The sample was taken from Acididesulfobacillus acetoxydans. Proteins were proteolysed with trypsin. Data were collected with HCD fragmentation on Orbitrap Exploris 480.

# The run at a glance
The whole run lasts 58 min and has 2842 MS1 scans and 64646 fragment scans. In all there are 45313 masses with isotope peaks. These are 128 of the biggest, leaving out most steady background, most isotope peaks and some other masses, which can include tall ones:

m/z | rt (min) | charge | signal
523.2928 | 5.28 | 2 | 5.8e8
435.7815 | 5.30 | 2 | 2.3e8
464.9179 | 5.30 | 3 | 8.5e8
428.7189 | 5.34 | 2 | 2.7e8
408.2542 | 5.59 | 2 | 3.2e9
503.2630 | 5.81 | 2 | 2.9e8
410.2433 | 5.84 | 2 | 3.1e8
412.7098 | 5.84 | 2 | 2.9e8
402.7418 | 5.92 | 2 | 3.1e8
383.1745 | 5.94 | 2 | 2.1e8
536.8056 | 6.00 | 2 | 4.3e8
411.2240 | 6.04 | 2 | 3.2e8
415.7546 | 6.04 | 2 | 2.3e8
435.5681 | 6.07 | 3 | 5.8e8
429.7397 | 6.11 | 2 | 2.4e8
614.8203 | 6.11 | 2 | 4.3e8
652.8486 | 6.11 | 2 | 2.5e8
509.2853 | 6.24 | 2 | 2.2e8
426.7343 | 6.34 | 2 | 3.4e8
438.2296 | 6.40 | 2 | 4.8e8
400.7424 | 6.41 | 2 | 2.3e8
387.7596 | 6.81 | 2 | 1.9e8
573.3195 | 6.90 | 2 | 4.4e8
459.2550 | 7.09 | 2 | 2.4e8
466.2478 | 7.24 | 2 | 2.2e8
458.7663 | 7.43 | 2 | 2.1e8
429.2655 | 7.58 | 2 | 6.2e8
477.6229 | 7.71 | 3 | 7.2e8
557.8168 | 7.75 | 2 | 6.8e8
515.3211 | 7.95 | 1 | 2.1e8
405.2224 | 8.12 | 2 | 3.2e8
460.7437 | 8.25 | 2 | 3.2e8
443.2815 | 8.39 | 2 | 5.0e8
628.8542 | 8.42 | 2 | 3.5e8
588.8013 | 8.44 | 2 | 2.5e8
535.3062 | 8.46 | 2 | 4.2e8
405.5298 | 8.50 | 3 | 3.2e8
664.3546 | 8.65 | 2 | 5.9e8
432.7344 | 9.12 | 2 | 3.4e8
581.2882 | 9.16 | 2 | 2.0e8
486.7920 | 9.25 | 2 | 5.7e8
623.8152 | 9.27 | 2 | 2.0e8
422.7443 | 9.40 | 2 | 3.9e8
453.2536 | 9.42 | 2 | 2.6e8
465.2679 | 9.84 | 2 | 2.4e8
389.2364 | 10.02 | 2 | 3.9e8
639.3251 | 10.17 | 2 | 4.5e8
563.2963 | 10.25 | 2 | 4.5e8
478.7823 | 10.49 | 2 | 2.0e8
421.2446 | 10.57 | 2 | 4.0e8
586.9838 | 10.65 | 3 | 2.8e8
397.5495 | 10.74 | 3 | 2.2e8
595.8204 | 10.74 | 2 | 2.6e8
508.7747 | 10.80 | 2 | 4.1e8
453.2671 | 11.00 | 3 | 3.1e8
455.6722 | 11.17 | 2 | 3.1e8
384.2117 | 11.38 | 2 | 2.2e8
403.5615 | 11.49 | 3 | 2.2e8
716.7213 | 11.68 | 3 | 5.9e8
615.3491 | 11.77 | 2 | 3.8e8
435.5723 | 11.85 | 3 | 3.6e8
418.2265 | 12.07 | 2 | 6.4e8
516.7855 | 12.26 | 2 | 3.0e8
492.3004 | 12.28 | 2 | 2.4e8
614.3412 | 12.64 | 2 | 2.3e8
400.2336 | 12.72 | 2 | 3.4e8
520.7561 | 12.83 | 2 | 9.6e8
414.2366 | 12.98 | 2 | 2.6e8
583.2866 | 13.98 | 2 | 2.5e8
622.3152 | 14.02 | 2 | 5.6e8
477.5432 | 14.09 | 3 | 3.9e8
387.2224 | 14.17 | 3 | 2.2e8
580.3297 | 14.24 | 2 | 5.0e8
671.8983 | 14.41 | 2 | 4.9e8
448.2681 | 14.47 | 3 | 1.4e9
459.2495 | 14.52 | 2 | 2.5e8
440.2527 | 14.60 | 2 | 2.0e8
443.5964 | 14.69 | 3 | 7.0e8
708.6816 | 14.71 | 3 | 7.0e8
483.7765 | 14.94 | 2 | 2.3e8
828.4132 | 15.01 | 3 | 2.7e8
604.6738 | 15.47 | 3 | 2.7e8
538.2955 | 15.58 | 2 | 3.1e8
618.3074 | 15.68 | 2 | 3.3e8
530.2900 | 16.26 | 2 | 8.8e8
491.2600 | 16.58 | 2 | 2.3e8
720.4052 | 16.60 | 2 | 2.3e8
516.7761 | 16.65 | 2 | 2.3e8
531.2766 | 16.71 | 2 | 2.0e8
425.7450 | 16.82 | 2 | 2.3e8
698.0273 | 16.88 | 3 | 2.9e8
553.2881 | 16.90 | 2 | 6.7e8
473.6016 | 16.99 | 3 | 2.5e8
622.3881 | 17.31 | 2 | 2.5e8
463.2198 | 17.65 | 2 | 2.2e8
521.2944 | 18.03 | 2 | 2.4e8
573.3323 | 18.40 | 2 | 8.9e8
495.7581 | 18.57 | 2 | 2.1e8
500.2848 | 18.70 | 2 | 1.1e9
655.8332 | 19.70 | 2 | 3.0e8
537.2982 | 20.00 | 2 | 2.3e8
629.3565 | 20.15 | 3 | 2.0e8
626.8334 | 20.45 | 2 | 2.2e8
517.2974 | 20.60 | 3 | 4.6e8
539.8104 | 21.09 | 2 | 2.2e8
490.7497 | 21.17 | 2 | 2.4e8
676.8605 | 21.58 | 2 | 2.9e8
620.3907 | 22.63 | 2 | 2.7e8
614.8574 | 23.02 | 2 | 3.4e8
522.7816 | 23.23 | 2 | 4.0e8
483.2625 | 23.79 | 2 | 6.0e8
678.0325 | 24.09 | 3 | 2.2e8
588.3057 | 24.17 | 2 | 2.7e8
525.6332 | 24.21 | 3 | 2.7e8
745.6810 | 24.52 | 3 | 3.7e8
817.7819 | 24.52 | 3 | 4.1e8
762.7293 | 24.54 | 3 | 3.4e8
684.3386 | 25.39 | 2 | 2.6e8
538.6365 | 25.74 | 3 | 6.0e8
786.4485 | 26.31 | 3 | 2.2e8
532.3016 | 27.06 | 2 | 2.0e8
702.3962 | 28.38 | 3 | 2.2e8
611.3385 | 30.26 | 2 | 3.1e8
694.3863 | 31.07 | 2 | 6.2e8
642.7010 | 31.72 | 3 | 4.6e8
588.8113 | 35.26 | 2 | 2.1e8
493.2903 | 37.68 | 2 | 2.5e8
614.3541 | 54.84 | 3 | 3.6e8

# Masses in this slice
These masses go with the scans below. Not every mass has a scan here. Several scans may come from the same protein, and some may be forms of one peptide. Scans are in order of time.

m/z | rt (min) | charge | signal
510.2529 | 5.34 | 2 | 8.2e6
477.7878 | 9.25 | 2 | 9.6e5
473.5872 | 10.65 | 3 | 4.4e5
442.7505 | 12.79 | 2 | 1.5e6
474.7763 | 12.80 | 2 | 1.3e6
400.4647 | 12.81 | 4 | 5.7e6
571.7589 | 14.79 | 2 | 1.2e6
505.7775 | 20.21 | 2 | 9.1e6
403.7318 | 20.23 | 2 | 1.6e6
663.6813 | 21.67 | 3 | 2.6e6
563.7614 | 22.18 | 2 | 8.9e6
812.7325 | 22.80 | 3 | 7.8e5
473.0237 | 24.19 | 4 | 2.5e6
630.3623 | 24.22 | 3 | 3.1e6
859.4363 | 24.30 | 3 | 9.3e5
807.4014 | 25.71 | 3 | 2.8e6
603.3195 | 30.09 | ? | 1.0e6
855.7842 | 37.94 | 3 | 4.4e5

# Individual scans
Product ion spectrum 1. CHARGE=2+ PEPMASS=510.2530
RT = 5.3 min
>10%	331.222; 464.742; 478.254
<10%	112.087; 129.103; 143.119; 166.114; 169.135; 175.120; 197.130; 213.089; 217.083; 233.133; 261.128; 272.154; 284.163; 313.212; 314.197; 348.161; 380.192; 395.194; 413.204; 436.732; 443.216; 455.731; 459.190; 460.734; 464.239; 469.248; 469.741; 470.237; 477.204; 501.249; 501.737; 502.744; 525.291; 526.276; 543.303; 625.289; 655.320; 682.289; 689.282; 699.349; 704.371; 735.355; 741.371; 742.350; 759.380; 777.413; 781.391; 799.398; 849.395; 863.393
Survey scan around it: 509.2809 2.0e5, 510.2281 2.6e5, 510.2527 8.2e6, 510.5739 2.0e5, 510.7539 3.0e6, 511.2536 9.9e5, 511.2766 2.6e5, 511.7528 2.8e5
Top candidate: M[Oxidation]LSEPDRR
Reliability: secure, 99%
Protein: AsnC protein (DEACI_1966, A0A8S0WGX5)
Labelled peaks: 175.12 is y1, 331.22 is y2, 543.30 is y4, 272.15 is y4++, 759.38 is y6, 380.19 is y6++, 436.73 is y7++, 261.13 is b2, 348.16 is b3, 477.20 is b4, 689.28 is b6, 313.21 is y2-H2O, 314.20 is y2-NH3, 525.29 is y4-H2O, 526.28 is y4-NH3, 655.32 is y5-NH3, 741.37 is y6-H2O, 742.35 is y6-NH3, 197.13 is b2-CH4SO, 284.16 is b3-CH4SO, 413.20 is b4-CH4SO, 459.19 is b4-H2O, 625.29 is b6-CH4SO, 781.39 is b7-CH4SO, 233.13 is a2, 478.25 is precursor-CH4SO++, 501.25 is precursor-H2O++, 501.74 is precursor-NH3++, 112.09 is R-NH3 immonium

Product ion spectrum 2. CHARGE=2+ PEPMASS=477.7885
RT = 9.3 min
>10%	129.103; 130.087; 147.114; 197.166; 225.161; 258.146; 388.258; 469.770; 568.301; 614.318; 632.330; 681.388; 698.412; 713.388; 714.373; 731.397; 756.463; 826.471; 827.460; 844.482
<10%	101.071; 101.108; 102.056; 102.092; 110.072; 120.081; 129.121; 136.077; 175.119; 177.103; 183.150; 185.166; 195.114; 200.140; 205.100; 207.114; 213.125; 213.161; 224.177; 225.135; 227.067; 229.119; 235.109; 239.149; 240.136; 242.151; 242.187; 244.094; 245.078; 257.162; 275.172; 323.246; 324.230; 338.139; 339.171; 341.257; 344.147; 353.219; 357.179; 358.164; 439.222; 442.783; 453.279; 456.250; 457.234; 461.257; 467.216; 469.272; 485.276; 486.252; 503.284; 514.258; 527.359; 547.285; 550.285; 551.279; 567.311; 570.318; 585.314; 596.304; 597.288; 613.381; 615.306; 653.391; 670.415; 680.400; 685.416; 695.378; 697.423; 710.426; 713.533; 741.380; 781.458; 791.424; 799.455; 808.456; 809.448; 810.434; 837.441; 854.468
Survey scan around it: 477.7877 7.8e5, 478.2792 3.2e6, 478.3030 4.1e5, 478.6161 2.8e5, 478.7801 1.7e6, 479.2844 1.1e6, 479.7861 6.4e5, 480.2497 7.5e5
Top candidate: KLVE[Dehydrated]DLQK
Reliability: favoured, 70%
Not ruled out: KLVED[Dehydrated]LQK [outside chance, 15%]
The fragments leave the site open.
Protein: Control of competence regulator ComK, YlbF/YmcA (DEACI_0469, A0A8S0X373)
Labelled peaks for the leading candidate: 147.11 is y1, 275.17 is y2, 388.26 is y3, 503.28 is y4, 614.32 is y5, 713.39 is y6, 826.47 is y7, 242.19 is b2, 341.26 is b3, 567.31 is b5, 680.40 is b6, 808.46 is b7, 129.10 is y1-H2O, 130.09 is y1-NH3, 257.16 is y2-H2O, 258.15 is y2-NH3, 485.28 is y4-H2O, 486.25 is y4-NH3, 596.30 is y5-H2O, 597.29 is y5-NH3, 695.38 is y6-H2O, 809.45 is y7-NH3, 224.18 is b2-H2O, 225.16 is b2-NH3, 323.25 is b3-H2O, 324.23 is b3-NH3, 550.29 is b5-NH3, 101.11 is a1, 469.27 is precursor-NH3++, 357.18 is internal DLQ, 439.22 is internal LVE[Dehydrated]D, 101.07 is Q immonium

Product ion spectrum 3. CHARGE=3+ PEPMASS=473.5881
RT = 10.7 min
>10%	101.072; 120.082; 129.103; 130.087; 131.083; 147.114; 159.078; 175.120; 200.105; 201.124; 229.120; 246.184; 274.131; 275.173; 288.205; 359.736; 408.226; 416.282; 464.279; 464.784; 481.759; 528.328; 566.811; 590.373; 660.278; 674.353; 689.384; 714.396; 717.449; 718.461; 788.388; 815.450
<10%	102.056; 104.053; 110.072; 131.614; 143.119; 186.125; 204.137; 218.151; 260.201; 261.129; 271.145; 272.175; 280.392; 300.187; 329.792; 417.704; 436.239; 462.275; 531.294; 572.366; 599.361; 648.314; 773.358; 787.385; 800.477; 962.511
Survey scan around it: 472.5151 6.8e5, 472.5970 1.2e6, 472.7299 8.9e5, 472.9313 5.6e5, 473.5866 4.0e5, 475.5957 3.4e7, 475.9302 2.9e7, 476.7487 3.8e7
Top candidate: TGQAVFTDAGAKPR
Reliability: secure, 99%
Protein: HAMP domain protein (DEACI_2868, A0A8S0Y3L6)
Labelled peaks: 175.12 is y1, 272.18 is y2, 528.33 is y5, 599.36 is y6, 300.19 is y6++, 714.40 is y7, 815.45 is y8, 408.23 is y8++, 962.51 is y9, 481.76 is y9++, 531.29 is y10++, 566.81 is y11++, 159.08 is b2, 131.08 is a2, 101.07 is Q immonium, 120.08 is F immonium

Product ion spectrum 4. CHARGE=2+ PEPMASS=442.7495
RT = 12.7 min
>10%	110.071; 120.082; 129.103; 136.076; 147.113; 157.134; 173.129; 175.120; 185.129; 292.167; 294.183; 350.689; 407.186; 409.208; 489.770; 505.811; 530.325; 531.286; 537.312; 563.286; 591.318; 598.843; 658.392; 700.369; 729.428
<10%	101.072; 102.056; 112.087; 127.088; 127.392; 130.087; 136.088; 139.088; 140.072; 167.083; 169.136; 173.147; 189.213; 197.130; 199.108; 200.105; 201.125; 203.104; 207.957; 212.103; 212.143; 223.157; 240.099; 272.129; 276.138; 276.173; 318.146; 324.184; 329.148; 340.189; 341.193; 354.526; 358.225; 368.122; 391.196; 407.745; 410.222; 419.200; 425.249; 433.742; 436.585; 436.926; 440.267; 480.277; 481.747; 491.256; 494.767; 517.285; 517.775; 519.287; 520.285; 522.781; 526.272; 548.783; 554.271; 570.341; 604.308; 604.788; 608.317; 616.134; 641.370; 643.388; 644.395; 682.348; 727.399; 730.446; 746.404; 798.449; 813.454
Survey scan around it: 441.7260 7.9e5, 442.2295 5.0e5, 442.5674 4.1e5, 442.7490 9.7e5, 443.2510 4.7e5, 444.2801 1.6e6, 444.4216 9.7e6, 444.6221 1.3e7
Top candidate: AIYKDFK
Reliability: secure, 99%
Protein: Control of competence regulator ComK, YlbF/YmcA (DEACI_0469, A0A8S0X373)
Labelled peaks: 147.11 is y1, 294.18 is y2, 409.21 is y3, 537.31 is y4, 700.37 is y5, 350.69 is y5++, 813.45 is y6, 185.13 is b2, 591.32 is b5, 129.10 is y1-H2O, 130.09 is y1-NH3, 276.17 is y2-H2O, 391.20 is y3-H2O, 520.29 is y4-NH3, 157.13 is a2, 433.74 is precursor-H2O++, 292.17 is internal YK, 120.08 is F immonium, 136.08 is Y immonium

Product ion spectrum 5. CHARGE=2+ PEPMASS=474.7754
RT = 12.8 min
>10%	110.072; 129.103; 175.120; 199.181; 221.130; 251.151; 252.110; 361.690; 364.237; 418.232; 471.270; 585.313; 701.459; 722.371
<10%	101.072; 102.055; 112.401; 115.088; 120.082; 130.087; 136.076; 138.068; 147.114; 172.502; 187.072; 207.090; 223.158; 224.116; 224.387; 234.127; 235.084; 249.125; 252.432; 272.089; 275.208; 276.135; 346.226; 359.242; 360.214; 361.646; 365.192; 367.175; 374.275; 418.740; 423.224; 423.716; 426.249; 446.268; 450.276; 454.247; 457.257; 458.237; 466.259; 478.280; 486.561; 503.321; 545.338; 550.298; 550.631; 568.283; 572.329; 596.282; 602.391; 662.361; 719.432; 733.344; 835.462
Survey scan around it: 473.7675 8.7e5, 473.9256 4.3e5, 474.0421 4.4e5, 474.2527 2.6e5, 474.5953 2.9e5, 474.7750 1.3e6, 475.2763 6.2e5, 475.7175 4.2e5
Top candidate: LLHNPQAR
Reliability: secure, 99%
Protein: Control of competence regulator ComK, YlbF/YmcA (DEACI_0469, A0A8S0X373)
Labelled peaks: 175.12 is y1, 471.27 is y4, 585.31 is y5, 722.37 is y6, 361.69 is y6++, 835.46 is y7, 418.23 is y7++, 364.24 is b3, 478.28 is b4, 454.25 is y4-NH3, 568.28 is y5-NH3, 346.23 is b3-H2O, 199.18 is a2, 466.26 is precursor-NH3++, 223.16 is internal LH-CO, 224.12 is internal HN-CO, 251.15 is internal LH, 252.11 is internal HN, 365.19 is internal LHN, 101.07 is Q immonium, 110.07 is H immonium

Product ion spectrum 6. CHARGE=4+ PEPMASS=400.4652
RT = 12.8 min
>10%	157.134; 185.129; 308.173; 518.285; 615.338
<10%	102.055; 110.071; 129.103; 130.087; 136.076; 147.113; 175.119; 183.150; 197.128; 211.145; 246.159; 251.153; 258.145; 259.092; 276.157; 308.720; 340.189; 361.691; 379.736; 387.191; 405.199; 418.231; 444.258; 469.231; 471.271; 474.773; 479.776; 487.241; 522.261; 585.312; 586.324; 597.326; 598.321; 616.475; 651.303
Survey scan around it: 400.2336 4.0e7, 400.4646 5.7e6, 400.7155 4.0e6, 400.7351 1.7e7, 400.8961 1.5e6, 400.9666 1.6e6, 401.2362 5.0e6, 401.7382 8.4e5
Relative to scan 5, this peptide measures about 650.30 Da heavier. Shared peaks include that scan's y1, y4, y5, y6++ and y7++.
Top candidate: KTEYELLHNPQAR
Reliability: probable, 90%
Protein: Control of competence regulator ComK, YlbF/YmcA (DEACI_0469, A0A8S0X373)
Labelled peaks: 175.12 is y1, 246.16 is y2, 471.27 is y4, 585.31 is y5, 361.69 is y6++, 418.23 is y7++, 474.77 is y8++, 522.26 is b4, 651.30 is b5, 102.06 is E immonium, 110.07 is H immonium, 136.08 is Y immonium

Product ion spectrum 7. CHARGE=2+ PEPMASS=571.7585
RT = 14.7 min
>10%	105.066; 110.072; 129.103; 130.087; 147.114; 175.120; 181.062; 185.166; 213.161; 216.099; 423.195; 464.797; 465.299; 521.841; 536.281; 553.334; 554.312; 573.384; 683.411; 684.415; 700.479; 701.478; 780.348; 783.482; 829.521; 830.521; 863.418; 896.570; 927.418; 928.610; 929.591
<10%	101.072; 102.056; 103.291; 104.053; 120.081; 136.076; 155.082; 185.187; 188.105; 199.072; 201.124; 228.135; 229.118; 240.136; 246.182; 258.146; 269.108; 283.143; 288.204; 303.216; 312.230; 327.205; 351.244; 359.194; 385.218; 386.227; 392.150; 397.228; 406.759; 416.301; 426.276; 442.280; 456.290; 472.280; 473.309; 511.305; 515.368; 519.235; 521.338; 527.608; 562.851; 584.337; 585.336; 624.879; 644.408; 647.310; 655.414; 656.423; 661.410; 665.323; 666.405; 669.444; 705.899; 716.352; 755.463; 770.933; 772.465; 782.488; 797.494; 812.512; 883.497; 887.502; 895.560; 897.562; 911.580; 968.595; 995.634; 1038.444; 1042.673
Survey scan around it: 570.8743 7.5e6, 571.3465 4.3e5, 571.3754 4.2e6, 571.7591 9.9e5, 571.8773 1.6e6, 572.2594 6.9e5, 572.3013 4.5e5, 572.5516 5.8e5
Top candidate: SQFDEIM[Oxidation]EK
Reliability: secure, 99%
Protein: Control of competence regulator ComK, YlbF/YmcA (DEACI_0469, A0A8S0X373)
Labelled peaks: 147.11 is y1, 423.20 is y3, 536.28 is y4, 665.32 is y5, 780.35 is y6, 927.42 is y7, 216.10 is b2, 129.10 is y1-H2O, 130.09 is y1-NH3, 258.15 is y2-H2O, 359.19 is y3-CH4SO, 472.28 is y4-CH4SO, 647.31 is y5-H2O, 716.35 is y6-CH4SO, 863.42 is y7-CH4SO, 1038.44 is y8-NH3, 519.24 is y8-H2O++, 199.07 is b2-NH3, 188.11 is a2, 101.07 is Q immonium, 102.06 is E immonium, 104.05 is M immonium, 120.08 is F immonium

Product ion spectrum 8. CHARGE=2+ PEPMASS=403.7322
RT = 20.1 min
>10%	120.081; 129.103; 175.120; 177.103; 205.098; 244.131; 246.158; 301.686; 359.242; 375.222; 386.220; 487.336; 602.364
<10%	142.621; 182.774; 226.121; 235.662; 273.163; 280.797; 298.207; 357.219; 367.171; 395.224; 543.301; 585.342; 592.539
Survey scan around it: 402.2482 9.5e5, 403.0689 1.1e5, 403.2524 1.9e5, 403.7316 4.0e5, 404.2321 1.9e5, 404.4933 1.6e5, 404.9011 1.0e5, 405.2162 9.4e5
Top candidate: GFDKIAR
Reliability: secure, 99%
Protein: AsnC protein (DEACI_1966, A0A8S0WGX5)
Labelled peaks: 175.12 is y1, 246.16 is y2, 359.24 is y3, 487.34 is y4, 602.36 is y5, 301.69 is y5++, 375.22 is y6++, 205.10 is b2, 235.66 is y4-NH3++, 585.34 is y5-NH3, 543.30 is b5-H2O, 177.10 is a2, 244.13 is internal DK, 120.08 is F immonium

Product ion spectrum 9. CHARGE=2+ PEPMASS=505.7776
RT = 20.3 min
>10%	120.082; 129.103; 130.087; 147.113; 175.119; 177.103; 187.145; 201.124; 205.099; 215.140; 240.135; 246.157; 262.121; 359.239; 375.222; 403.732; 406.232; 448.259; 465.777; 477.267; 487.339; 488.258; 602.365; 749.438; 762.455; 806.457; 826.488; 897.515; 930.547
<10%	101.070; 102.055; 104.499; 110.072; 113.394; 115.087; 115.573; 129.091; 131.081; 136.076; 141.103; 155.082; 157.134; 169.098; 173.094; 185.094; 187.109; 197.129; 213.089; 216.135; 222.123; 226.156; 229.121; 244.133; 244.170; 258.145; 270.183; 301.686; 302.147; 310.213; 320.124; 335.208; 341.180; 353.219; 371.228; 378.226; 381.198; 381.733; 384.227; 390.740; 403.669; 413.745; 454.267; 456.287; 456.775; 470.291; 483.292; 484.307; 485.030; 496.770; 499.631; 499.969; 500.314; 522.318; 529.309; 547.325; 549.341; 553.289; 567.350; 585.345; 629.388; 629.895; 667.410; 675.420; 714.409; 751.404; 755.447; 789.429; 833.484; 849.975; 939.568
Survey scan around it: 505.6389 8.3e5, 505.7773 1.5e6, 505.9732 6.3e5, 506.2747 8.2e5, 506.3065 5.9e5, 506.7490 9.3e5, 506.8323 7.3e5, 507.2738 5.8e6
Compared with scan 8, this peptide measures about 204.09 Da heavier. The two peak together, so the shorter may have broken off the longer in the ion source. The peaks in common include scan 8's b2, y1, y2, y3, y4, y5, y5++ and y6++.
Top candidate: GFGFDKIAR
Reliability: secure, 99%
Protein: AsnC protein (DEACI_1966, A0A8S0WGX5)
Labelled peaks: 175.12 is y1, 246.16 is y2, 359.24 is y3, 487.34 is y4, 244.17 is y4++, 602.37 is y5, 301.69 is y5++, 749.44 is y6, 375.22 is y6++, 806.46 is y7, 403.73 is y7++, 477.27 is y8++, 205.10 is b2, 262.12 is b3, 585.35 is y5-NH3, 789.43 is y7-NH3, 177.10 is a2, 496.77 is precursor-H2O++, 216.14 is internal DK-CO, 244.13 is internal DK, 320.12 is internal GFD, 120.08 is F immonium
Probable second peptide in the scan: EKITIPASKVPGFK, charge 3, m/z 505.64; its peaks: 147.11 is y1, 258.15 is b2, 371.23 is b3, 448.26 is y4, 547.33 is y5, 675.42 is y6, 762.46 is y7, 930.55 is y9

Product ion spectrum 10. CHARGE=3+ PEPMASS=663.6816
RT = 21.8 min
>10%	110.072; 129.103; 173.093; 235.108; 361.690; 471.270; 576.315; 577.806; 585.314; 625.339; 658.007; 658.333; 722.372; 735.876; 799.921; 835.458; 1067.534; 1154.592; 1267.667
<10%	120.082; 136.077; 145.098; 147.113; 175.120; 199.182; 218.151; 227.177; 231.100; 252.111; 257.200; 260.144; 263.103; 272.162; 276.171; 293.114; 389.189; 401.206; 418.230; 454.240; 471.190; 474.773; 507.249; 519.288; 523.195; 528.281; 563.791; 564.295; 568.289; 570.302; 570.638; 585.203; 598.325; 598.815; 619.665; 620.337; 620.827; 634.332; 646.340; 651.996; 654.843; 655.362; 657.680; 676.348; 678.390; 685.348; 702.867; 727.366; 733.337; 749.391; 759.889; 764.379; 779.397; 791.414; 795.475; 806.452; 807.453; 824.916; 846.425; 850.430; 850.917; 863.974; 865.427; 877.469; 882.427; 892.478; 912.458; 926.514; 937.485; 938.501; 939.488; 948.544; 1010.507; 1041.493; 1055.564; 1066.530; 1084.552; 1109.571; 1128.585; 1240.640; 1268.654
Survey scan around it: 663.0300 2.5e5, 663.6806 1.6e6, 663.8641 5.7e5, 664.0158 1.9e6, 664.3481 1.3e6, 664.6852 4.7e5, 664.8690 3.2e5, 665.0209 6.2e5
Relative to scan 6, this peptide measures about 390.19 Da heavier. Shared peaks include that scan's y1, y4, y5, y6++, y7++ and y8++. Shifted by that mass: that scan's b4 to 912.46 (b7 here), b5 to 1041.49 (b8 here).
Top candidate: DFKKTEYELLHNPQAR
Reliability: secure, 99%
Protein: Control of competence regulator ComK, YlbF/YmcA (DEACI_0469, A0A8S0X373)
Labelled peaks: 175.12 is y1, 471.27 is y4, 585.31 is y5, 722.37 is y6, 361.69 is y6++, 835.46 is y7, 418.23 is y7++, 948.54 is y8, 474.77 is y8++, 1240.64 is y10, 620.83 is y10++, 685.35 is y11++, 735.88 is y12++, 799.92 is y13++, 863.97 is y14++, 576.32 is y14+++, 263.10 is b2, 519.29 is b4, 620.34 is b5, 749.39 is b6, 912.46 is b7, 1041.49 is b8, 1154.59 is b9, 1267.67 is b10, 634.33 is b10++, 702.87 is b11++, 759.89 is b12++, 454.24 is y4-NH3, 568.29 is y5-NH3, 676.35 is y11-H2O++, 727.37 is y12-NH3++, 791.41 is y13-NH3++, 625.34 is b10-H2O++, 235.11 is a2, 657.68 is precursor-H2O+++, 658.01 is precursor-NH3+++, 199.18 is internal LL-CO, 227.18 is internal LL, 231.10 is internal TE, 252.11 is internal HN, 257.20 is internal KK, 276.17 is internal FK, 293.11 is internal EY, 110.07 is H immonium, 120.08 is F immonium, 136.08 is Y immonium

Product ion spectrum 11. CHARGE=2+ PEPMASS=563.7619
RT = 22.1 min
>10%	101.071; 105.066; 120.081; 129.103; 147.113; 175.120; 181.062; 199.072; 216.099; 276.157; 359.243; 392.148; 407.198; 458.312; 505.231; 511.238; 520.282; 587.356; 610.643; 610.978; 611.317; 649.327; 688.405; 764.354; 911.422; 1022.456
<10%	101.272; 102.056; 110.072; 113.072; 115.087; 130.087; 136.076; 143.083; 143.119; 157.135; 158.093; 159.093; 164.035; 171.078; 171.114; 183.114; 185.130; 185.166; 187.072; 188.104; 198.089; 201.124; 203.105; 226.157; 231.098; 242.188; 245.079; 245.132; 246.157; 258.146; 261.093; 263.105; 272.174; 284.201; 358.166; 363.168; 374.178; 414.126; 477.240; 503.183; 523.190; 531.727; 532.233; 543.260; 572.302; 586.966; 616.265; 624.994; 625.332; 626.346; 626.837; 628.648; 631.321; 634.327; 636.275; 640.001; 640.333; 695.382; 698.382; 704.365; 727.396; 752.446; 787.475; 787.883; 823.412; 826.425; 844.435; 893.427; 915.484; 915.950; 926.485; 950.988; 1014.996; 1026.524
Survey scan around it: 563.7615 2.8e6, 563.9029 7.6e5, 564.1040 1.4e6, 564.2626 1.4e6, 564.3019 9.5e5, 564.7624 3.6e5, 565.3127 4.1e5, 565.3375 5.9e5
Against scan 7, this peptide measures about 15.99 Da lighter. Shared peaks include scan 7's b2 and y1. Moved by the same mass: that scan's y3 to 407.20, y4 to 520.28, y5 to 649.33, y6 to 764.35, y7 to 911.42.
Top candidate: SQFDEIMEK
Reliability: secure, 99%
Protein: Control of competence regulator ComK, YlbF/YmcA (DEACI_0469, A0A8S0X373)
Labelled peaks: 147.11 is y1, 276.16 is y2, 407.20 is y3, 520.28 is y4, 649.33 is y5, 764.35 is y6, 911.42 is y7, 216.10 is b2, 363.17 is b3, 129.10 is y1-H2O, 130.09 is y1-NH3, 258.15 is y2-H2O, 631.32 is y5-H2O, 1022.46 is y8-NH3, 511.24 is y8-H2O++, 198.09 is b2-H2O, 199.07 is b2-NH3, 188.10 is a2, 245.08 is internal DE, 245.13 is internal IM, 261.09 is internal ME, 263.11 is internal FD, 358.17 is internal DEI, 374.18 is internal EIM, 392.15 is internal FDE, 505.23 is internal FDEI, 101.07 is Q immonium, 102.06 is E immonium, 120.08 is F immonium
Probable second peptide in the scan: AAIKNAEIDKRQDFNDAQVTEVLAR, charge 5, m/z 563.90; its peaks: 143.08 is b2, 175.12 is y1, 246.16 is y2, 359.24 is y3, 458.31 is y4, 587.36 is y5, 688.41 is y6, 698.38 is b7, 787.48 is y7

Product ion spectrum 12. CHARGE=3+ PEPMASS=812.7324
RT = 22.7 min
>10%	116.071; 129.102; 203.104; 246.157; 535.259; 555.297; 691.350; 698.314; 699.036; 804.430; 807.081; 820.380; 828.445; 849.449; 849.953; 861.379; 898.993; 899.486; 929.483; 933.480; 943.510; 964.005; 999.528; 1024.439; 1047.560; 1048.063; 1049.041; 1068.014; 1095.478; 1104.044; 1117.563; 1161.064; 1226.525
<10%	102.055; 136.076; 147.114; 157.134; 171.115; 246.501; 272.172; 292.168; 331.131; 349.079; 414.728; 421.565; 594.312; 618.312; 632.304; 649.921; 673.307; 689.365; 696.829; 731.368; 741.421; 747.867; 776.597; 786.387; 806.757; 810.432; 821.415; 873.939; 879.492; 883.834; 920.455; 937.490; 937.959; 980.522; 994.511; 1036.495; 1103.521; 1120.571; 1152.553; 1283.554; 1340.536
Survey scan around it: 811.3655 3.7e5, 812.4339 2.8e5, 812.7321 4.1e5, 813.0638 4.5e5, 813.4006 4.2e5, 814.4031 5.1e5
Top candidate: YKQDGVELTGGDETPQRLM[Oxidation]VSP
Reliability: secure, 99%
Protein: AsnC protein (DEACI_1966, A0A8S0WGX5)
Labelled peaks: 116.07 is y1, 203.10 is y2, 943.51 is y8, 292.17 is b2, 535.26 is b4, 691.35 is b6, 820.38 is b7, 933.48 is b8, 632.30 is b12++, 696.83 is b13++, 937.96 is b17++, 994.51 is b18++, 1068.01 is b19++, 1117.56 is b20++, 1161.06 is b21++, 828.45 is y7-H2O, 414.73 is y7-H2O++, 1152.55 is b21-NH3++, 331.13 is internal TGGD, 741.42 is internal PQRLM[Oxidation]V, 102.06 is E immonium, 136.08 is Y immonium

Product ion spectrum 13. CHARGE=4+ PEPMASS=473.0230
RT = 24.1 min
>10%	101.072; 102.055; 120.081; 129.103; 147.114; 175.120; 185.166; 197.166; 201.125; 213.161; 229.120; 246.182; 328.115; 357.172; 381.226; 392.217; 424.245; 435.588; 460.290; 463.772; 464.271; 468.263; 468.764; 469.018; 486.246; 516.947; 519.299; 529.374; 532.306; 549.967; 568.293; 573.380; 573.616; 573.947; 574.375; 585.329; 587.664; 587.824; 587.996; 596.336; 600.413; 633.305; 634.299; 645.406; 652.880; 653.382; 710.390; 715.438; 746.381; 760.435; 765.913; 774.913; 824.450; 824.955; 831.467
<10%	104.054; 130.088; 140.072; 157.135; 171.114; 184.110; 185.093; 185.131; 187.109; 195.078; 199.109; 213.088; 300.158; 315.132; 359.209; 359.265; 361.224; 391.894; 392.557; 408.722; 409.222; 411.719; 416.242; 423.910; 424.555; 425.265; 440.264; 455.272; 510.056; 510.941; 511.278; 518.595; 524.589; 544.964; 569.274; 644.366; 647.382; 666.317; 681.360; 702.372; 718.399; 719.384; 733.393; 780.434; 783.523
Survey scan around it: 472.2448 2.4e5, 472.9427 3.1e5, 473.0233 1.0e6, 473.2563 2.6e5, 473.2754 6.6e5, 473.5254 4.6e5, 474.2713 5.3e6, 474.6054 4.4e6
Top candidate: KLVEDLQKLRQEAYR
Reliability: secure, 99%
Protein: Control of competence regulator ComK, YlbF/YmcA (DEACI_0469, A0A8S0X373)
Labelled peaks: 175.12 is y1, 409.22 is y3, 666.32 is y5, 411.72 is y6++, 468.26 is y7++, 532.31 is y8++, 596.34 is y9++, 652.88 is y10++, 435.59 is y10+++, 710.39 is y11++, 774.91 is y12++, 516.95 is y12+++, 824.45 is y13++, 549.97 is y13+++, 587.66 is y14+++, 585.33 is b5, 587.82 is y9-NH3++, 644.37 is y10-NH3++, 765.91 is y12-H2O++, 468.76 is precursor-NH3++++, 101.07 is Q immonium, 102.06 is E immonium, 469.02 is precursor-NH3++++ isotope, 588.00 is y14+++ isotope, 653.38 is y10++ isotope, 824.96 is y13++ isotope

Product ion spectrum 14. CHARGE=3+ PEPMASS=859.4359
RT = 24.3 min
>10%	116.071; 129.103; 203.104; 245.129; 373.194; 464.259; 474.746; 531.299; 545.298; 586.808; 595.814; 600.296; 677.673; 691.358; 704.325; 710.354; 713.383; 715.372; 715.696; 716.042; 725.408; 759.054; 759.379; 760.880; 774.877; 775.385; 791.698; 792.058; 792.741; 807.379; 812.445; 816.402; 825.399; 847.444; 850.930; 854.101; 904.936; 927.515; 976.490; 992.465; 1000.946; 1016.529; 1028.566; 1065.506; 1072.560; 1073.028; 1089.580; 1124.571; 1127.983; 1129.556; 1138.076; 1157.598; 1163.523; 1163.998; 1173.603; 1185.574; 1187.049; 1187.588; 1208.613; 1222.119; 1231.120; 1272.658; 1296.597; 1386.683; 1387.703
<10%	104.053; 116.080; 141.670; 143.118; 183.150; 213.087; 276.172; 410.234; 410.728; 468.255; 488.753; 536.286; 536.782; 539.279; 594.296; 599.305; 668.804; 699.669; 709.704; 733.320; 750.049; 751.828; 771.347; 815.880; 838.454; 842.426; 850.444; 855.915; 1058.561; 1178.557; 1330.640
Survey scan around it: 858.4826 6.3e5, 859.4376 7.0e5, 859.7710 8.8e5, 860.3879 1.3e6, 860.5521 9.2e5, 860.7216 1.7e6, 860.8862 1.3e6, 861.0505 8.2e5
Compared with scan 12, this peptide measures about 140.11 Da heavier. Recurring here: that scan's y1 and y2. Moved by the same mass, divided by the ion's charge: scan 12's b19++ to 1138.08 (b20++ here), b21++ to 1231.12 (b22++ here).
Top candidate: RYKQDGVELTGGDETPQRLMVSP
Reliability: secure, 99%
Protein: AsnC protein (DEACI_1966, A0A8S0WGX5)
Labelled peaks: 116.07 is y1, 203.10 is y2, 927.52 is y8, 464.26 is y8++, 1028.57 is y9, 1157.60 is y10, 1272.66 is y11, 1386.68 is y13, 691.36 is b5, 847.44 is b7, 976.49 is b8, 488.75 is b8++, 1089.58 is b9, 545.30 is b9++, 595.81 is b10++, 710.35 is b13++, 774.88 is b14++, 825.40 is b15++, 1072.56 is b19++, 1138.08 is b20++, 1187.59 is b21++, 1231.12 is b22++, 812.45 is y7-H2O, 992.47 is y19-NH3++, 536.29 is b9-H2O++, 536.78 is b9-NH3++, 1173.60 is b10-NH3, 586.81 is b10-H2O++, 816.40 is b15-H2O++, 1129.56 is b20-NH3++, 1222.12 is b22-H2O++, 104.05 is M immonium, 775.39 is b14++ isotope

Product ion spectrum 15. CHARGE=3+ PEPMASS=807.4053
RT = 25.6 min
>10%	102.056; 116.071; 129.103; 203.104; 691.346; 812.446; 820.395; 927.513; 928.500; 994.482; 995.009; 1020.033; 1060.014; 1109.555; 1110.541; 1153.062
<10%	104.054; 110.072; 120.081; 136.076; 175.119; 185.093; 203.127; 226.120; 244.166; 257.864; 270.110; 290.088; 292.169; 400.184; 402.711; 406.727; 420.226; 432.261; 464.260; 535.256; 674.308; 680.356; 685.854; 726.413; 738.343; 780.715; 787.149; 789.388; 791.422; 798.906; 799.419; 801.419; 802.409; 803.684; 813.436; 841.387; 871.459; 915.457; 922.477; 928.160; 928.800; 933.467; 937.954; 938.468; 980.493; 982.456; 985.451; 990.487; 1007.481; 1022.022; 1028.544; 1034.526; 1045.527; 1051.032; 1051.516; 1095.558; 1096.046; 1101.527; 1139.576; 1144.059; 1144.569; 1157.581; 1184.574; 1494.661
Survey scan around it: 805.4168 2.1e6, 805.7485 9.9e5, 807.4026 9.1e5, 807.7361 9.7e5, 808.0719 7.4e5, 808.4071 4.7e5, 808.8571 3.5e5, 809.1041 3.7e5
Relative to scan 12, the neutral mass is about 15.98 Da lighter. The peaks in common include scan 12's b2, b4, b6, b7, b8, b17++, y1 and y2. Shifted by that mass, divided by the ion's charge: that scan's b19++ to 1060.01, b20++ to 1109.56, b21++ to 1153.06, y8 to 927.51.
Top candidate: YKQDGVELTGGDETPQRLMVSP
Reliability: secure, 99%
Protein: AsnC protein (DEACI_1966, A0A8S0WGX5)
Labelled peaks: 116.07 is y1, 203.10 is y2, 927.51 is y8, 464.26 is y8++, 1028.54 is y9, 1157.58 is y10, 292.17 is b2, 420.23 is b3, 535.26 is b4, 691.35 is b6, 820.40 is b7, 933.47 is b8, 1034.53 is b9, 937.95 is b17++, 994.48 is b18++, 1060.01 is b19++, 1109.56 is b20++, 1153.06 is b21++, 185.09 is y2-H2O, 812.45 is y7-H2O, 813.44 is y7-NH3, 406.73 is y7-H2O++, 1139.58 is y10-H2O, 674.31 is b6-NH3, 915.46 is b8-H2O, 738.34 is b14-H2O++, 1051.52 is b19-NH3++, 1144.06 is b21-H2O++, 1144.57 is b21-NH3++, 226.12 is internal PQ, 400.18 is internal QDGV, 102.06 is E immonium, 104.05 is M immonium, 136.08 is Y immonium

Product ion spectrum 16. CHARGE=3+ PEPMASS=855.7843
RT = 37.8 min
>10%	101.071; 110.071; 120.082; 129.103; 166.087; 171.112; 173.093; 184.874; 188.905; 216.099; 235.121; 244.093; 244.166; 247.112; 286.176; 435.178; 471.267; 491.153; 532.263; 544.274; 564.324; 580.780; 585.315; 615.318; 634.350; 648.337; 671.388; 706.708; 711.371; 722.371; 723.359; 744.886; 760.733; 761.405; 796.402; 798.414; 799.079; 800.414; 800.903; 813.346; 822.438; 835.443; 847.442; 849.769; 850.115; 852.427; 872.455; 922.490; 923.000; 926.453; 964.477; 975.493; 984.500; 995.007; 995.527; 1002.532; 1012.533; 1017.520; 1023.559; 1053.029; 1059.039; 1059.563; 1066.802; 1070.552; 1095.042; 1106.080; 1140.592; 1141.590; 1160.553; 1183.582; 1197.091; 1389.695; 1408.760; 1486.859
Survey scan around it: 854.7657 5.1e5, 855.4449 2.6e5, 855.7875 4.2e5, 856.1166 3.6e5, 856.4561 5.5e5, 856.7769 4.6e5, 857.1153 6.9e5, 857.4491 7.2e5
Compared with scan 10, this peptide measures about 576.31 Da heavier. Recurring here: scan 10's y4, y5, y6 and y7. Shifted by that mass, divided by the ion's charge: that scan's b10++ to 922.49 (b15++ here).
Top candidate: TAIYKDFKKTEYELLHNPQAR
Reliability: probable, 90%
Protein: Control of competence regulator ComK, YlbF/YmcA (DEACI_0469, A0A8S0X373)
Labelled peaks: 471.27 is y4, 585.32 is y5, 722.37 is y6, 835.44 is y7, 995.01 is y16++, 1140.59 is y18++, 760.73 is y18+++, 173.09 is b2, 286.18 is b3, 744.89 is b12++, 922.49 is b15++, 1059.56 is y9-H2O, 800.41 is b13-H2O++, 800.90 is b13-NH3++, 849.77 is precursor-H2O+++, 850.12 is precursor-NH3+++, 101.07 is Q immonium, 110.07 is H immonium, 120.08 is F immonium, 923.00 is b15++ isotope

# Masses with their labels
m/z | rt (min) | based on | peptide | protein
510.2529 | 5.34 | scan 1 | M[Oxidation]LSEPDRR | AsnC protein (A0A8S0WGX5)
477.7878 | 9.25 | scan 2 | KLVE[Dehydrated]DLQK (site uncertain) | Control of competence regulator ComK, YlbF/YmcA (A0A8S0X373)
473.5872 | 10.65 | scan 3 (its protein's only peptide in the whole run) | TGQAVFTDAGAKPR | HAMP domain protein (A0A8S0Y3L6) (rests on one peptide)
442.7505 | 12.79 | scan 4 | AIYKDFK | Control of competence regulator ComK, YlbF/YmcA (A0A8S0X373)
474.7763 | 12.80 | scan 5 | LLHNPQAR | Control of competence regulator ComK, YlbF/YmcA (A0A8S0X373)
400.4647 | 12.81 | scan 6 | KTEYELLHNPQAR | Control of competence regulator ComK, YlbF/YmcA (A0A8S0X373)
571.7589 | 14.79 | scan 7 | SQFDEIM[Oxidation]EK | Control of competence regulator ComK, YlbF/YmcA (A0A8S0X373)
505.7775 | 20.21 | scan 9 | GFGFDKIAR | AsnC protein (A0A8S0WGX5)
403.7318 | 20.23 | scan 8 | GFDKIAR | AsnC protein (A0A8S0WGX5)
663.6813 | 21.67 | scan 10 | DFKKTEYELLHNPQAR | Control of competence regulator ComK, YlbF/YmcA (A0A8S0X373)
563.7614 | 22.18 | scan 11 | SQFDEIMEK | Control of competence regulator ComK, YlbF/YmcA (A0A8S0X373)
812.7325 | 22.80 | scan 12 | YKQDGVELTGGDETPQRLM[Oxidation]VSP | AsnC protein (A0A8S0WGX5)
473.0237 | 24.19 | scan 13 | KLVEDLQKLRQEAYR | Control of competence regulator ComK, YlbF/YmcA (A0A8S0X373)
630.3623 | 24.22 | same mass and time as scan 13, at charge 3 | KLVEDLQKLRQEAYR | Control of competence regulator ComK, YlbF/YmcA (A0A8S0X373)
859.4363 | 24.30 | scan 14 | RYKQDGVELTGGDETPQRLMVSP | AsnC protein (A0A8S0WGX5)
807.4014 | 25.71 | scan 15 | YKQDGVELTGGDETPQRLMVSP | AsnC protein (A0A8S0WGX5)
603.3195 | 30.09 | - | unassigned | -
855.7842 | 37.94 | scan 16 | TAIYKDFKKTEYELLHNPQAR | Control of competence regulator ComK, YlbF/YmcA (A0A8S0X373)

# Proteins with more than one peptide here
- Scans 1, 8, 9, 12, 14 and 15: 5 peptides of AsnC protein (DEACI_1966, A0A8S0WGX5). These scans cover residues 1-8, 78-86 and 143-165 of its 165 residues.
- Scans 2, 4, 5, 6, 7, 10, 11, 13 and 16: 8 peptides of Control of competence regulator ComK, YlbF/YmcA (DEACI_0469, A0A8S0X373). These scans cover residues 2-10 and 21-56 of its 116 residues.